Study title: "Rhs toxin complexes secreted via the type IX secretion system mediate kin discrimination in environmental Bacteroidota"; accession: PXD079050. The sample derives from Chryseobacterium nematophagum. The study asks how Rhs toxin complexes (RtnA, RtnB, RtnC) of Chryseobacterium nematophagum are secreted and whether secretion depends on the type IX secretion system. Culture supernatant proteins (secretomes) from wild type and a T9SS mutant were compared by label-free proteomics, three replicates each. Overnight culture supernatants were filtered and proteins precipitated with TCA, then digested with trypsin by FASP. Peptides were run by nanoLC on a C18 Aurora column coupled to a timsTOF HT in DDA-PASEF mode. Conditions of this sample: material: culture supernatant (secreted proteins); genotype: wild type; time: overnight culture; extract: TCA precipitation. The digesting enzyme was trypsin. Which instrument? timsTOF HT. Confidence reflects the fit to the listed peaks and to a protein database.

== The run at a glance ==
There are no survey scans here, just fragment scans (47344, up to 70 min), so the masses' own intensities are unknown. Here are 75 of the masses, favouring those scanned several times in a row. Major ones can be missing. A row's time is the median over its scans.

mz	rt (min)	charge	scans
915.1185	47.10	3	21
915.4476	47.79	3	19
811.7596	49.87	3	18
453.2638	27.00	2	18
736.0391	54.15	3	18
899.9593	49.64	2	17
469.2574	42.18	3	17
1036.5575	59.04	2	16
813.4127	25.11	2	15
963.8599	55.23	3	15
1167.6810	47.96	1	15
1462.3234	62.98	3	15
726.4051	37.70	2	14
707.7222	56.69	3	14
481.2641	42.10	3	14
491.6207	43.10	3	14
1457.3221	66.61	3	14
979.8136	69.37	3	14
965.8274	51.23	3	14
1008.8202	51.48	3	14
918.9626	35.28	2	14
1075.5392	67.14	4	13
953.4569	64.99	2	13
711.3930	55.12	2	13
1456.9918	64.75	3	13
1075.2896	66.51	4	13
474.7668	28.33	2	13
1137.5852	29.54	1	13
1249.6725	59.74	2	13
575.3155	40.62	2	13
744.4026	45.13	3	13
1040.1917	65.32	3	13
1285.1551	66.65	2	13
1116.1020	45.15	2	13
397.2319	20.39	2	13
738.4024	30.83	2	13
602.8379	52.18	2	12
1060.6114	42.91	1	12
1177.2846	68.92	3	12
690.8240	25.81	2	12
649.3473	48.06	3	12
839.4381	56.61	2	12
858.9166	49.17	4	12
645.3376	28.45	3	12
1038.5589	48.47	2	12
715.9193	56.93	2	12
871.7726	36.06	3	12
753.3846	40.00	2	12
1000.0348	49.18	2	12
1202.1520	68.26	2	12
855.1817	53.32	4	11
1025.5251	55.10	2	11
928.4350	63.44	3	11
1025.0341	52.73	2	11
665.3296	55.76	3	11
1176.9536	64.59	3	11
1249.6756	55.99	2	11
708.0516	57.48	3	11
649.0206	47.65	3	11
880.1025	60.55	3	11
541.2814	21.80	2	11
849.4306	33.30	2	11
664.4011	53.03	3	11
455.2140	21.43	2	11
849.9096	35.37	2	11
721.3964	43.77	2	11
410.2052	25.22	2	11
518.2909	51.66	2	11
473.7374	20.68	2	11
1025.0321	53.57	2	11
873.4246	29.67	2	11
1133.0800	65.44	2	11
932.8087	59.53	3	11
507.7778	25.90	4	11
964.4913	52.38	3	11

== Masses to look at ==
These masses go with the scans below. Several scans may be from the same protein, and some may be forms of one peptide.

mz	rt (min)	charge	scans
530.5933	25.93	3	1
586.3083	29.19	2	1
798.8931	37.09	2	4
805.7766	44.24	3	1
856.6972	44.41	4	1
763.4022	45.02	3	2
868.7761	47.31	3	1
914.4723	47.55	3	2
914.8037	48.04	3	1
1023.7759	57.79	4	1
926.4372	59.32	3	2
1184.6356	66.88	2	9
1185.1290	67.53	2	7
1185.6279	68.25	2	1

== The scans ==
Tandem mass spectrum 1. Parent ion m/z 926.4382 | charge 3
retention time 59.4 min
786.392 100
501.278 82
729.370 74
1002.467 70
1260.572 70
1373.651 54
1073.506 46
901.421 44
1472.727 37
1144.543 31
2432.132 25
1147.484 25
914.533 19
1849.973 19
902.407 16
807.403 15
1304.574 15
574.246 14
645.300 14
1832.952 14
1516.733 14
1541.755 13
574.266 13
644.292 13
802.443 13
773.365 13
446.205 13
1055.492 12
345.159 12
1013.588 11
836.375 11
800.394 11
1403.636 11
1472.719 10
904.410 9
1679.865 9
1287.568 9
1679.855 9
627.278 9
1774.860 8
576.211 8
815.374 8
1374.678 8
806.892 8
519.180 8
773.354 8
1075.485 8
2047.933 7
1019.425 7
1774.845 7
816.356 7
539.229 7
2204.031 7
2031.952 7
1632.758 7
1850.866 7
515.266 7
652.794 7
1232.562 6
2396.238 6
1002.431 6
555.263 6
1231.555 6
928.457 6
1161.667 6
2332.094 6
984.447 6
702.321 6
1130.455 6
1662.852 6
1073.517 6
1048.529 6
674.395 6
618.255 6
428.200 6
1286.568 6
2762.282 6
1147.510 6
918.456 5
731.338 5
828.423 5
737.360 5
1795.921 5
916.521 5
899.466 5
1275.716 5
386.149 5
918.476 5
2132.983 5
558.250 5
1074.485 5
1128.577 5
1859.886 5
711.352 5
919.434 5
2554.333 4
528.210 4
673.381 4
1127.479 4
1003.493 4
Best match: unidentified
Seems to contain ions of: NMVTGAAQMDGAILVC(cam)AATDGPMPQTR/3 at m/z 926.10, with b3 345.159, b4 446.205, y4 501.278, b6 574.266, b7 645.300, y6 729.370, b8 773.365, y7 786.392, y8 901.421, y9 1002.467, b10 1019.425, y10 1073.506, y11 1144.543, b12 1147.484, b13 1260.572, y12 1304.574, b14 1373.651, y13 1403.636, b15 1472.727, y14 1516.733, b16 1632.758, b21 2047.933, y24 2432.132

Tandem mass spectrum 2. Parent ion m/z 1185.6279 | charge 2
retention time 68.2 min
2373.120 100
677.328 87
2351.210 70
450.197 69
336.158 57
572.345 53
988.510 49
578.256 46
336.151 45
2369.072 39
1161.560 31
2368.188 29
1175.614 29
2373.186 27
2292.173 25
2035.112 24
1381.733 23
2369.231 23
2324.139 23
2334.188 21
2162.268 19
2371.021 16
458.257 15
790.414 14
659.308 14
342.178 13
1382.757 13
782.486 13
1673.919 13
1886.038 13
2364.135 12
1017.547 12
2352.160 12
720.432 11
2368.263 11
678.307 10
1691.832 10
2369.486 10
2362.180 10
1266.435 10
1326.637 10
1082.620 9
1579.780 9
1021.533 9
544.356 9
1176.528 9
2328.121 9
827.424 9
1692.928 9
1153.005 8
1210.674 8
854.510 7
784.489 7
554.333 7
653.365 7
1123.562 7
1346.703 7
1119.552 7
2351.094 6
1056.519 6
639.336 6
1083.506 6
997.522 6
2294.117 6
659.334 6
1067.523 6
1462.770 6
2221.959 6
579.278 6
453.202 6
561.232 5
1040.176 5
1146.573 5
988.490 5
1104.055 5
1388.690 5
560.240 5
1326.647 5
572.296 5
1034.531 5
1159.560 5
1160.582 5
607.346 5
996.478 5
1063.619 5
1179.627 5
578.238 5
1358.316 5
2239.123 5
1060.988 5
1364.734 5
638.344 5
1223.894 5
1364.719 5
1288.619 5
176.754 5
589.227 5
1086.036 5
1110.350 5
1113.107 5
Best match: FTLPIPLAEVQ(deam)GNPTIVQNPGY picked at isotope +1 (85%) or FTLPIPLAEVQGN(deam)PTIVQNPGY picked at isotope +1 (5%)
Marked peaks, assuming the first: y6 677.328, y4 450.197, y3 336.158, b5 572.345, y9 988.510, y5 578.256, b13 1381.733, p 2369.231, y7 790.414, int VQN 342.178, b7 782.486, b16 1692.928, b11 1210.674, b5-H2O 554.333, int PTIVQN 653.365, int PLAEVQ(deam) 639.336, y5-NH3 561.232, y11 1159.560, b10-H2O 1063.619, b13-NH3 1364.719, y12 1288.619

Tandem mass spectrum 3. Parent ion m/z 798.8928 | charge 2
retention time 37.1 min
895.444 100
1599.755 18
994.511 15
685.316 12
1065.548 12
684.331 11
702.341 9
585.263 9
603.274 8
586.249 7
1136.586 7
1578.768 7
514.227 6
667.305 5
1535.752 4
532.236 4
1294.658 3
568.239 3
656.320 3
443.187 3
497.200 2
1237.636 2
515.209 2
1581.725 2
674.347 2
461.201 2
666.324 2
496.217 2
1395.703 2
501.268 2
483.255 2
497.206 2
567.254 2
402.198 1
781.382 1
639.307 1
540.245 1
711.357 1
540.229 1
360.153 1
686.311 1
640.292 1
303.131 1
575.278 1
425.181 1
Best match: SNTGTAAVPSFQNFR (99%)
Marked peaks: y7 895.444, y8 994.511, b8-NH3 685.316, y9 1065.548, b8-H2O 684.331, b8 702.341, b7-H2O 585.263, b7 603.274, b7-NH3 586.249, y10 1136.586, b6-H2O 514.227, b6 532.236, y12 1294.658, b5-H2O 443.187, y11 1237.636, b6-NH3 515.209, a8 674.347, b5 461.201, y13 1395.703, b9-H2O 781.382, y5 711.357, b4 360.153, b3 303.131, a7 575.278

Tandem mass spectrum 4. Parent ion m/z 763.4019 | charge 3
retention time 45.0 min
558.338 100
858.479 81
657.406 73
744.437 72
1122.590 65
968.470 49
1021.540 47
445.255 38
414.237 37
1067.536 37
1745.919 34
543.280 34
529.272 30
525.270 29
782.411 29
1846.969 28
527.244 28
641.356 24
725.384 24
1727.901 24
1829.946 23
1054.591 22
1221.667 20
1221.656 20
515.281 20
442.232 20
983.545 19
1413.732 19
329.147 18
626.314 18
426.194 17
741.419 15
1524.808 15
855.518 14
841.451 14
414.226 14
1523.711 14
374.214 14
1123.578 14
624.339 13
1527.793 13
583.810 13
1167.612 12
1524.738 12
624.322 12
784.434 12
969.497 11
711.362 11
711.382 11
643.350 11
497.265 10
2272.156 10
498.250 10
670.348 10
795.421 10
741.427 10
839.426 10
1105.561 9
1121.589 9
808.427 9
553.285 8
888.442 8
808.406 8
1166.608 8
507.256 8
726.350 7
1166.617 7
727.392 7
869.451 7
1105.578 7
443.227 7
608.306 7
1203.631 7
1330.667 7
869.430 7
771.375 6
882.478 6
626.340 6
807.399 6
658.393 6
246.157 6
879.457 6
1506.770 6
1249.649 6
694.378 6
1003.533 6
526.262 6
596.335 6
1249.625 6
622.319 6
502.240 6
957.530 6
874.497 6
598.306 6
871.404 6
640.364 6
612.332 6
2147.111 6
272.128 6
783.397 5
Best match: AAEGITPAAGEVVTYNSVLAQAR (99%)
Marked peaks: y5 558.338, y8 858.479, y6 657.406, y7 744.437, y10 1122.590, b11 968.470, y9 1021.540, y4 445.255, a5 414.237, b12 1067.536, y17 1745.919, b6 543.280, b6-H2O 525.270, b9 782.411, y18 1846.969, y13++ 725.384, y17-H2O 1727.901, y18-NH3 1829.946, y11 1221.656, a6 515.281, b5 442.232, b4 329.147, y8-NH3 841.451, y3 374.214, b8 711.362, b10 839.426, y10-NH3 1105.561, y10-NH3++ 553.285, b13 1166.608, y11-H2O 1203.631, y2 246.157, y14 1506.770, b14-H2O 1249.649, y9-H2O 1003.533, b7-H2O 622.319, b3 272.128

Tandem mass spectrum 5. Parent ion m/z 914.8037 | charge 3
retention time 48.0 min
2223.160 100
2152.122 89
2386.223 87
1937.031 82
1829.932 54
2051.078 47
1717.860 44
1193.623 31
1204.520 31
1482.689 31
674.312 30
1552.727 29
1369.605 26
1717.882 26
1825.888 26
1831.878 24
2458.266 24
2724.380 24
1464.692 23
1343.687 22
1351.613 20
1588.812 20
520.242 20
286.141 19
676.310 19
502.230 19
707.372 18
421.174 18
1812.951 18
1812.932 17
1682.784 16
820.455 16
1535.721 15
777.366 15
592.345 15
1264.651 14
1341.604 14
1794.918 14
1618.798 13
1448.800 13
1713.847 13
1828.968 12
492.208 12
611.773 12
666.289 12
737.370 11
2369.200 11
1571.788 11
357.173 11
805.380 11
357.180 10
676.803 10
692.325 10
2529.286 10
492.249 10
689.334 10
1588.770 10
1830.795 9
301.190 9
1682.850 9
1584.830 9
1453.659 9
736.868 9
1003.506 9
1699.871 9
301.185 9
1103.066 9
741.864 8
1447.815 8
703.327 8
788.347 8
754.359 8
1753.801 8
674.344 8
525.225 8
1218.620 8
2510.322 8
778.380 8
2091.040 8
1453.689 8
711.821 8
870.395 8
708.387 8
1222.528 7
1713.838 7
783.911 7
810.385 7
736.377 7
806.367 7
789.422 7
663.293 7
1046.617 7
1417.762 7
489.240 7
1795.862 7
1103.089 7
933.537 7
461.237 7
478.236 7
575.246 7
Best match: VDAAYATNPN(deam)YITSDVIIIDKYPGK (95%)
Marked peaks: y20 2223.160, y19 2152.122, y21 2386.223, y17 1937.031, y18 2051.078, y21++ 1193.623, b14 1482.689, b7-H2O 674.312, b5 520.242, b3 286.141, b5-H2O 502.230, y6 707.372, int DAAY 421.174, y7 820.455, y5 592.345, y23++ 1264.651, y13 1448.800, y21-NH3 2369.200, b4 357.180, b7 692.325, a5 492.249, y3 301.185, y20-H2O++ 1103.066, b8-H2O 788.347, y23-H2O 2510.322, a8 778.380, b8 806.367, y9 1046.617, y8 933.537

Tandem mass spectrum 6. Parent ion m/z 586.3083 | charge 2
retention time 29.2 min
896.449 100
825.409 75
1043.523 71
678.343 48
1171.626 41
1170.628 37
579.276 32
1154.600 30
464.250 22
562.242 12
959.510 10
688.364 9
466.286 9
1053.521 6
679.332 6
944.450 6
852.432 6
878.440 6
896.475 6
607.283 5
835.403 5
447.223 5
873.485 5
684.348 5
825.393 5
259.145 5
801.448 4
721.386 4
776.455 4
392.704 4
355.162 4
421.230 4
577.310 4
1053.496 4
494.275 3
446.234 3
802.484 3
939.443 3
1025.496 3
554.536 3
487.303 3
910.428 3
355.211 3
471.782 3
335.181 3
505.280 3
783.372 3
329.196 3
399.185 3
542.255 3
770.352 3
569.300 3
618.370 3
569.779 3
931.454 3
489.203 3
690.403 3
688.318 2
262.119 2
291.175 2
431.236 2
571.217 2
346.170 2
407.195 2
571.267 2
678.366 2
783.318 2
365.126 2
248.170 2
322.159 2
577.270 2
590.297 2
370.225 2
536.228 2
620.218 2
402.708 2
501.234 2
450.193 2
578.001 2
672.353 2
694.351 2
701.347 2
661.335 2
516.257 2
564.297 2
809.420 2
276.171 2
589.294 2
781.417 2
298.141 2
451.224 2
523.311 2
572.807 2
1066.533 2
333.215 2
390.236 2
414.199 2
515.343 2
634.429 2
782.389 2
Best match: KFAFVDTTSR (99%)
Marked peaks: y8 896.449, y7 825.409, y9 1043.523, y6 678.343, y5 579.276, y4 464.250, y5-NH3 562.242, y8-H2O 878.440, y4-NH3 447.223, b2-NH3 259.145, p-H2O++ 577.310, b4 494.275, y4-H2O 446.234, y9-H2O 1025.496, b3-H2O 329.196, y3-NH3 346.170, b7 809.420, b2 276.171

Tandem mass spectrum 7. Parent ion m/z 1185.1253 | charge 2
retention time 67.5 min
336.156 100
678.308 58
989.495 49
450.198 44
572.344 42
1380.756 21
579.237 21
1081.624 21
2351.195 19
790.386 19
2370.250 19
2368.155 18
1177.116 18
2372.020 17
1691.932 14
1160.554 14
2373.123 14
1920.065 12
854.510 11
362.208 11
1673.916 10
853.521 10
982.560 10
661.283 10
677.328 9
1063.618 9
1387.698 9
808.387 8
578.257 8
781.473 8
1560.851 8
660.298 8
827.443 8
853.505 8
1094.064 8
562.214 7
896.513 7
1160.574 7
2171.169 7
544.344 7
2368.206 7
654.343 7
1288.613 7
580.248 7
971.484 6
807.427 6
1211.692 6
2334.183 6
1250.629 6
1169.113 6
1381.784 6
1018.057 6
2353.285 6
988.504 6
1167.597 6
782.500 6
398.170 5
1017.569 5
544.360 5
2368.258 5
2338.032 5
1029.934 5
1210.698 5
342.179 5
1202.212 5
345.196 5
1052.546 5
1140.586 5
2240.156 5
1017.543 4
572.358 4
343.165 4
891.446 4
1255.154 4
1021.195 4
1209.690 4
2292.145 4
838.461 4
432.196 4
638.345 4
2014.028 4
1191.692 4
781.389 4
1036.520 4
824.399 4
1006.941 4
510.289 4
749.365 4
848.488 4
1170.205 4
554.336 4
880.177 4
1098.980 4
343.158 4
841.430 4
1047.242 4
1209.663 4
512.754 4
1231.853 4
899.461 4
Best match: FTLPIPLAEVQGNPTIVQ(deam)NPGY (95%)
Marked peaks: y3 336.156, y6 678.308, y9 989.495, y4 450.198, b5 572.344, b13 1380.756, y5 579.237, b10 1081.624, b16 1691.932, y11 1160.554, b18 1920.065, b3 362.208, b16-H2O 1673.916, b8 853.521, b9 982.560, y6-NH3 661.283, b10-H2O 1063.618, y13 1387.698, b15-H2O 1560.851, y5-NH3 562.214, b21-NH3 2171.169, int PTIVQ(deam)N 654.343, y12 1288.613, y9-H2O 971.484, b11 13C2 1211.692, b11 13C 1210.698, b11 1209.690, int PLAEVQ 638.345, b11-H2O 1191.692, int PLAEV 510.289, b5-H2O 554.336

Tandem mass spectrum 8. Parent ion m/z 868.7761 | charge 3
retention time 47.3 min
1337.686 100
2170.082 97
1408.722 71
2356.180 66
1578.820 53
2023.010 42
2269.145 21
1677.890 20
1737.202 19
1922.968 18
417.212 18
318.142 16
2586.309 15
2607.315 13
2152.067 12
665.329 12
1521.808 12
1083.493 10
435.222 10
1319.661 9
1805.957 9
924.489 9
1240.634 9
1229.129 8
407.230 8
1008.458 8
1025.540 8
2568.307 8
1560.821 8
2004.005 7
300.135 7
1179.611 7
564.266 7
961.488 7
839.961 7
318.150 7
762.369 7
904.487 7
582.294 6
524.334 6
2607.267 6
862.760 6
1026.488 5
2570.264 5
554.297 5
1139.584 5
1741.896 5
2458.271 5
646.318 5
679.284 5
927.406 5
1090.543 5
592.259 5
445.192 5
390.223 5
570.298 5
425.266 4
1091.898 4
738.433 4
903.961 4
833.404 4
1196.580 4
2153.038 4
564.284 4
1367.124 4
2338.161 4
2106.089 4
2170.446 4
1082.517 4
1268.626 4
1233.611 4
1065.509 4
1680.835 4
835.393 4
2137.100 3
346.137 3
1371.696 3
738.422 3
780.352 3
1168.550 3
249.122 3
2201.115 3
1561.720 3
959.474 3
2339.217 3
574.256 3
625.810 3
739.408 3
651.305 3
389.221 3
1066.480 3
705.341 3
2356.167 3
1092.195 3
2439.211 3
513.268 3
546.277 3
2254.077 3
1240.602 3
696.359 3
Best match: FTSVFTDEVGIAPTNTGQ(deam)DVVLHR (90%)
Marked peaks: y12 1337.686, y20 2170.082, y13 1408.722, y22 2356.180, y15 1578.820, y19 2023.010, y21 2269.145, y16 1677.890, b4-H2O 417.212, b3-H2O 318.142, y20-H2O 2152.067, b6-H2O 665.329, y14 1521.808, b10 1083.493, b4 435.222, y12-H2O 1319.661, y8 924.489, y11 1240.634, y23++ 1229.129, a4 407.230, b9-H2O 1008.458, y9 1025.540, y15-H2O 1560.821, y18++ 961.488, b5 582.294, y4 524.334, p-H2O+++ 862.760, b9 1026.488, a5 554.297, y10 1139.584, b8 927.406, int TDEV 445.192, y10++ 570.298, y3 425.266, y17++ 903.961, b11 1196.580, y20-NH3 2153.038, b5-H2O 564.284, y22-H2O 2338.161, b10-H2O 1065.509, b16 1680.835, y6 738.422, b7-H2O 780.352, b2 249.122, y23-H2O 2439.211, y9++ 513.268, y13-NH3++ 696.359

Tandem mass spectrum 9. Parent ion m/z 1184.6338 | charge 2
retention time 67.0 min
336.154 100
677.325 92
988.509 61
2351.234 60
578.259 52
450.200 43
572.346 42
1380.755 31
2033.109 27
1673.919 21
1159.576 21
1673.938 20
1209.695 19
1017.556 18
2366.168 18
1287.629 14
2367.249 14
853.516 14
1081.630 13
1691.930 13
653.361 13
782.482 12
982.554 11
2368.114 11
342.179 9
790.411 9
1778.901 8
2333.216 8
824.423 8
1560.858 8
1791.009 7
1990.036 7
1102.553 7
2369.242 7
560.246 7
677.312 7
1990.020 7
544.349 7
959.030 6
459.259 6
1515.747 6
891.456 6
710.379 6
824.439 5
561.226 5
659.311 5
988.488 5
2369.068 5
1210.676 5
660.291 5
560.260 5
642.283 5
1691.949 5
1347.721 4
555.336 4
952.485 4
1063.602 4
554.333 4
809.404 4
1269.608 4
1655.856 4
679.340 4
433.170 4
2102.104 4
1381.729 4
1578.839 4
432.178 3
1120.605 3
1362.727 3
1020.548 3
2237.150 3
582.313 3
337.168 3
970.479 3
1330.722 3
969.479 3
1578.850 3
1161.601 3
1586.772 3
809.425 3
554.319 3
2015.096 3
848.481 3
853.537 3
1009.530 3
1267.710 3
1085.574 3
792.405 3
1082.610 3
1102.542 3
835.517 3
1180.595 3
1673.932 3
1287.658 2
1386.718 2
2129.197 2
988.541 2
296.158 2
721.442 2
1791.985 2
Relative to scan 7, the neutral mass is about 0.98 Da lighter. The peaks in common include scan 7's b8, b9, b10, b11, b13, b16, y3 and y4. Shifted by that mass: that scan's y5 to 578.259, y6 to 677.325, y9 to 988.509, y11 to 1159.576, y12 to 1287.629.
Best match: FTLPIPLAEVQGNPTIVQNPGY (99%)
Marked peaks: y3 336.154, y6 677.325, y9 988.509, y5 578.259, y4 450.200, b5 572.346, b13 1380.755, b19 2033.109, y11 1159.576, b11 1209.695, y12 1287.629, b8 853.516, b10 1081.630, b16 1691.930, int PTIVQN 653.361, b7 782.482, b9 982.554, int VQN 342.179, y7 790.411, y17-H2O 1778.901, b15-H2O 1560.858, b17 1791.009, y10 1102.553, y19-NH3 1990.020, a5 544.349, b4 459.259, y14 1515.747, y8 891.456, y5-NH3 561.226, y6-NH3 660.291, b5-H2O 554.333, y4-NH3 433.170, b13-H2O 1362.727, b15 1578.850, y15 1586.772, b19-H2O 2015.096, b8-H2O 835.517, b16-H2O 1673.932, y13 1386.718

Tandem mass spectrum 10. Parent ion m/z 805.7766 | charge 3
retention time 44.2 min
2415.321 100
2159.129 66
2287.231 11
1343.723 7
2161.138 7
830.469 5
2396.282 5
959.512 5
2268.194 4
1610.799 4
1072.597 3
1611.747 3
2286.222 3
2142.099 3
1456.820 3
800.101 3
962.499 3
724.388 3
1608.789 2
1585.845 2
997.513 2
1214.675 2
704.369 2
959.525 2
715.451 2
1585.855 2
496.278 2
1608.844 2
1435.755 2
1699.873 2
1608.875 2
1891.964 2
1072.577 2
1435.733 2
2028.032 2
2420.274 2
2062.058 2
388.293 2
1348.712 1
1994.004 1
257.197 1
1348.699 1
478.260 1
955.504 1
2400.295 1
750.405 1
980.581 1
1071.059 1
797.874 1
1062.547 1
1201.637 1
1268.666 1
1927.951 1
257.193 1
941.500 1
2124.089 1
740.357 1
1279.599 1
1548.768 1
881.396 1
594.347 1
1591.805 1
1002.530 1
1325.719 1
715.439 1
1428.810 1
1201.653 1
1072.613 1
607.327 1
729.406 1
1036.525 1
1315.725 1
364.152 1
Best match: KKPGIIDEVSFEIEDNNVLKK (99%)
Marked peaks: p 2415.321, y19 2159.129, y20 2287.231, b12 1343.723, y7 830.469, y8 959.512, y9 1072.597, y19-NH3 2142.099, b13 1456.820, p-NH3+++ 800.101, b14 1585.845, b11 1214.675, y6 715.451, int PGIID 496.278, y16 1891.964, y12 1435.733, b18 2028.032, y18 2062.058, y3 388.293, y11 1348.712, b2 257.197, b9 980.581, b19++ 1071.059, b19-NH3++ 1062.547, y10 1201.637, y8-H2O 941.500, b19-NH3 2124.089, b12-H2O 1325.719, a13 1428.810, a12 1315.725, int SFE 364.152

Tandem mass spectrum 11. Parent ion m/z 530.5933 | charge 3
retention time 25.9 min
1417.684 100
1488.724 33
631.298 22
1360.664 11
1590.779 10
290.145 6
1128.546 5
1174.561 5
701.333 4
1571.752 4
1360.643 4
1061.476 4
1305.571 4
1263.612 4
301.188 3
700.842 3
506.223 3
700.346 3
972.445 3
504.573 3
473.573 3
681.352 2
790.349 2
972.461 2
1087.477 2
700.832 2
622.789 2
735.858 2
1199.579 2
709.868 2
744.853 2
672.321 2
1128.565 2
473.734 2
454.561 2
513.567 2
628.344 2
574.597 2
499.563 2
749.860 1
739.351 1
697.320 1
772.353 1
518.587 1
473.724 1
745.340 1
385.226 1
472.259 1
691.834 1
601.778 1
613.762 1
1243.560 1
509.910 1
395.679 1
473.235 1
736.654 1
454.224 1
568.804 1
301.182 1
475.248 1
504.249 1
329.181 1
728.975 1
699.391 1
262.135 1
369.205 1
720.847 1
Best match: TAGVSIDRHFTDDR (99%)
Marked peaks: y12 1417.684, y13 1488.724, y10++ 631.298, y11 1360.664, y2 290.145, y9 1174.561, y8 1061.476, a4 301.188, y12-H2O++ 13C 700.842, y4 506.223, y12-H2O++ 700.346, y6 790.349, y12-NH3++ 700.832, y10-NH3++ 622.789, y13-H2O++ 735.858, y13++ 744.853, y11-NH3++ 672.321, y11+++ 13C 454.561, y7++ 473.724, y6++ 395.679, y12+++ 473.235, y11+++ 454.224, b4 329.181

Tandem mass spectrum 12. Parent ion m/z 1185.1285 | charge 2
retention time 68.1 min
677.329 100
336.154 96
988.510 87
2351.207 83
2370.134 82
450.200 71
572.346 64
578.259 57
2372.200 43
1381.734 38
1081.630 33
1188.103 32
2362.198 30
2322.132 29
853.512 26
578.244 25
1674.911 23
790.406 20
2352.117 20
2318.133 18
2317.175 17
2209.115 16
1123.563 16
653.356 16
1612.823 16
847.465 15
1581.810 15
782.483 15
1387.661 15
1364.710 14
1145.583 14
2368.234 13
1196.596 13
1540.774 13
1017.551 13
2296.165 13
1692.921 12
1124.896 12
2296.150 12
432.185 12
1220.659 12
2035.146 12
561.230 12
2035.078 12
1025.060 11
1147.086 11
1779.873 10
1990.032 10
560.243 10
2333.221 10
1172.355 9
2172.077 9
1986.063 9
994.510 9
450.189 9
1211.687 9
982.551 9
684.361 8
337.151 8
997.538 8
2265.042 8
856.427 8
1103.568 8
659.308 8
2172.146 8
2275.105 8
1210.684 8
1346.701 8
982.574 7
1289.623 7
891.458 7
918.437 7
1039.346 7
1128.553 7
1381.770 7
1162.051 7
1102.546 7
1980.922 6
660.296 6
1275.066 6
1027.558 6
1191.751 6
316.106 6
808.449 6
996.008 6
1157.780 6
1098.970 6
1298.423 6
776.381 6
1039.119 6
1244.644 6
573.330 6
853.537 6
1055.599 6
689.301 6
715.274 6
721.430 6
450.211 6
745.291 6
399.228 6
The same precursor as scan 7. A modification may sit on another residue here, which would move the fragments between the two sites. The peaks in common include that scan's b5, b8, b9, b10, y3 and y4.
Best match: FTLPIPLAEVQ(deam)GNPTIVQNPGY (95%)
Marked peaks: y6 677.329, y3 336.154, y9 988.510, y4 450.200, b5 572.346, y5 578.259, b13 1381.734, b10 1081.630, b8 853.512, b16-H2O 1674.911, y7 790.406, b7 782.483, y13 1387.661, b13-NH3 1364.710, b16 1692.921, y4-H2O 432.185, y5-NH3 561.230, y17-H2O 1779.873, y19-H2O 1990.032, b11 13C 1211.687, b9 982.551, b11 1210.684, y8 891.458, y10 1102.546, y6-NH3 660.296

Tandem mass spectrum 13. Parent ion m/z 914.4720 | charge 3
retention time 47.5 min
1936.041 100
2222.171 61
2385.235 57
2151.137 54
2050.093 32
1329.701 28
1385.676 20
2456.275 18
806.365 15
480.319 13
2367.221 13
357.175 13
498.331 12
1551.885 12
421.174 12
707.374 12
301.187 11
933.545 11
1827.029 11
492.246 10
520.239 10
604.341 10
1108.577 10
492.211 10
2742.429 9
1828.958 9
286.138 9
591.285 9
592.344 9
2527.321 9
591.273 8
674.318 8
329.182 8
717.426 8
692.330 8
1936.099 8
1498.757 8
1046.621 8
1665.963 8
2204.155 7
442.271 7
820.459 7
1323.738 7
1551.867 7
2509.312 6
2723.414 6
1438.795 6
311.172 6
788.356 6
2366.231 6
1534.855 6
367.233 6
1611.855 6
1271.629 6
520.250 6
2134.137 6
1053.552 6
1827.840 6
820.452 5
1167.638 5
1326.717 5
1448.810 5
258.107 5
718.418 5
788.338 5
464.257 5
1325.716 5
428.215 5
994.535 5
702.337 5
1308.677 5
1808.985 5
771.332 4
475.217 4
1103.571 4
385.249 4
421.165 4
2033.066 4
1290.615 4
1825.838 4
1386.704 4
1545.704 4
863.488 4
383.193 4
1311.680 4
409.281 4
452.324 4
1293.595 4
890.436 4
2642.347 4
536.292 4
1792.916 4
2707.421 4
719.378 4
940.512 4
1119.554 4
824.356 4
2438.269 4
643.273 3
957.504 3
Compared with scan 5, the neutral mass is about 1.00 Da lighter. Recurring here: that scan's b8, y3, y5, y6, y7, y8, y9 and y13. Moved by the same mass: that scan's y17 to 1936.041, y18 to 2050.093, y19 to 2151.137, y20 to 2222.171, y21 to 2385.235.
Best match: VDAAYATNPNYITSDVIIIDKYPGK (99%)
Marked peaks: y17 1936.041, y20 2222.171, y21 2385.235, y19 2151.137, y18 2050.093, y22 2456.275, b8 806.365, y21-H2O 2367.221, b4 357.175, int DAAY 421.174, y6 707.374, y3 301.187, y8 933.545, a5 492.246, b5 520.239, b3 286.138, y5 592.344, y23 2527.321, b6 591.273, b7-H2O 674.318, a4 329.182, b7 692.330, y9 1046.621, y20-H2O 2204.155, y7 820.459, y23-H2O 2509.312, b8-H2O 788.356, y19-NH3 2134.137, y13 1448.810, int DAA 258.107, y4 464.257, y18-NH3 2033.066, b12 1293.595, y24 2642.347, y22-H2O 2438.269

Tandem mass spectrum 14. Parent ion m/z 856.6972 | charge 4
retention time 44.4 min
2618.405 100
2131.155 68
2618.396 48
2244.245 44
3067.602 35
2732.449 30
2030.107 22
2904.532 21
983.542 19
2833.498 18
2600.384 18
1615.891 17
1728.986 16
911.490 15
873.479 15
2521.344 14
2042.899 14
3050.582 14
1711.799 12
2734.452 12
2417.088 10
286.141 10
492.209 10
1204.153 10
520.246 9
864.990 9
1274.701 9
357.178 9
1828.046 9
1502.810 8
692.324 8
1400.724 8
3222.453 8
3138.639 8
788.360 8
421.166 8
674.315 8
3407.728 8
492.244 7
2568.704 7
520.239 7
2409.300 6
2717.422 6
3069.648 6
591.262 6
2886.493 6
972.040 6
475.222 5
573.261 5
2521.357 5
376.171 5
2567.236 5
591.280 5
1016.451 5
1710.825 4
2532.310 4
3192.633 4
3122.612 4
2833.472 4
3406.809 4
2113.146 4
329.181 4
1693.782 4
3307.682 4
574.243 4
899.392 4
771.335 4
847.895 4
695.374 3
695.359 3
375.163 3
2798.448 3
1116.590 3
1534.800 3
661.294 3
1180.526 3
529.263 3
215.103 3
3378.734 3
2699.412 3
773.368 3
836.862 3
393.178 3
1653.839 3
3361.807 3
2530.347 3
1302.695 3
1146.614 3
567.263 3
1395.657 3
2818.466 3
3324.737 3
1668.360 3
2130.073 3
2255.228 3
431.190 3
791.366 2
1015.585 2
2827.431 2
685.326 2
Against scan 13, this peptide measures about 682.37 Da heavier. Recurring here: scan 13's b3, b4, b5, b6 and b7. Moved by the same mass: that scan's y3 to 983.542 (y9 here), y4 to 1146.614 (y10 here), y5 to 1274.701 (y11 here), y7 to 1502.810 (y13 here), y8 to 1615.891 (y14 here).
Best match: VDAAYATNPNYITSDVIIIDKYPGKGNQNLR (99%)
Marked peaks: y19 2131.155, y23 2618.396, y20 2244.245, y27 3067.602, y24 2732.449, y18 2030.107, y26 2904.532, y9 983.542, y23-H2O 2600.384, y14 1615.891, y15 1728.986, y24+++ 911.490, y23+++ 873.479, y22 2521.344, y27-NH3 3050.582, b3 286.141, y21++ 1204.153, y15++ 864.990, y11 1274.701, b4 357.178, y16 1828.046, y13 1502.810, b7 692.324, y28 3138.639, b8-H2O 788.360, b7-H2O 674.315, a5 492.244, b5 520.239, y26-H2O 2886.493, y17++ 972.040, b6-H2O 573.261, b6 591.280, y29-NH3 3192.633, y25 2833.472, y19-H2O 2113.146, a4 329.181, y30-NH3 3307.682, y12++ 695.359, b11 1180.526, b2 215.103, y30-H2O++ 1653.839, y10 1146.614, y30 3324.737

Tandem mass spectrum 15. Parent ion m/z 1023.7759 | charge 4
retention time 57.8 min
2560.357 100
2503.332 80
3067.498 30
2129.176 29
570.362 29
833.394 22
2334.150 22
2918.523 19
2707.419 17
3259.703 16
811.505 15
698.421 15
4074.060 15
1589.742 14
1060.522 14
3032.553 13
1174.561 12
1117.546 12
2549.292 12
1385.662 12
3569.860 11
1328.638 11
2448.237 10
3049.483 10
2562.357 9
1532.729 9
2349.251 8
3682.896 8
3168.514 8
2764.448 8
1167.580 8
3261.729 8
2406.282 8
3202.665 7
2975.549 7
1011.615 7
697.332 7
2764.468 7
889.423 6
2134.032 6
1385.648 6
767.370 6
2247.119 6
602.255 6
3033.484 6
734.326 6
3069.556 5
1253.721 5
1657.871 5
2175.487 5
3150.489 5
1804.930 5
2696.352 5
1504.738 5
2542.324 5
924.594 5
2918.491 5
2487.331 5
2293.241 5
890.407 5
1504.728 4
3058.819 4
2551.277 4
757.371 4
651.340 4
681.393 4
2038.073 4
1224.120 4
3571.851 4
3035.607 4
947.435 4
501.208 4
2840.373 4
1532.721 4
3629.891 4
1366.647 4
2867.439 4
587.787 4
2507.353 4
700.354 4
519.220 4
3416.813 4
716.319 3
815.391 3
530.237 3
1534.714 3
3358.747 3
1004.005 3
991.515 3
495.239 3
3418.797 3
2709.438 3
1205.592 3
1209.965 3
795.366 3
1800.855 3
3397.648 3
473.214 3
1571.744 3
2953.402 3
Best match: no reliable match

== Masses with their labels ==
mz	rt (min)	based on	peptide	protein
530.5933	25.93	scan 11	TAGVSIDRHFTDDR	RagB/SusD family nutrient uptake outer membrane protein (A0A3M7LG37)
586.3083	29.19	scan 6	KFAFVDTTSR	RagB/SusD family nutrient uptake outer membrane protein (A0A3M7LG37)
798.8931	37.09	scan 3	SNTGTAAVPSFQNFR	RagB/SusD family nutrient uptake outer membrane protein (A0A3M7LG37)
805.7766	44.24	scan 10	KKPGIIDEVSFEIEDNNVLKK	Uncharacterized protein (A0A3M7LEZ9)
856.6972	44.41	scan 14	VDAAYATNPNYITSDVIIIDKYPGKGNQNLR	RagB/SusD family nutrient uptake outer membrane protein (A0A3M7LG37)
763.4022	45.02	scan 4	AAEGITPAAGEVVTYNSVLAQAR	RagB/SusD family nutrient uptake outer membrane protein (A0A3M7LG37)
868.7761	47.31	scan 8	FTSVFTDEVGIAPTNTGQ(deam)DVVLHR	RagB/SusD family nutrient uptake outer membrane protein (A0A3M7LG37)
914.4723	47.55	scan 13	VDAAYATNPNYITSDVIIIDKYPGK	RagB/SusD family nutrient uptake outer membrane protein (A0A3M7LG37)
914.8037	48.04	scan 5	VDAAYATNPN(deam)YITSDVIIIDKYPGK	RagB/SusD family nutrient uptake outer membrane protein (A0A3M7LG37)
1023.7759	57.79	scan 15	unknown	-
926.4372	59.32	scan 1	unknown	-
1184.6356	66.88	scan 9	FTLPIPLAEVQGNPTIVQNPGY	RagB/SusD family nutrient uptake outer membrane protein (A0A3M7LG37)
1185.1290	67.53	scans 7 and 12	FTLPIPLAEVQGNPTIVQ(deam)NPGY	RagB/SusD family nutrient uptake outer membrane protein (A0A3M7LG37)
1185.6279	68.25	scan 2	FTLPIPLAEVQ(deam)GNPTIVQNPGY picked at isotope +1	RagB/SusD family nutrient uptake outer membrane protein (A0A3M7LG37)

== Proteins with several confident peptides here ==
- Scans 2, 3, 4, 5, 6, 7, 8, 9, 11, 12, 13 and 14: 8 peptides of RagB/SusD family nutrient uptake outer membrane protein (D1632_03600, A0A3M7LG37). These scans cover residues 68-91, 121-143, 295-309, 363-403, 487-500 and 515-536 of its 536 residues.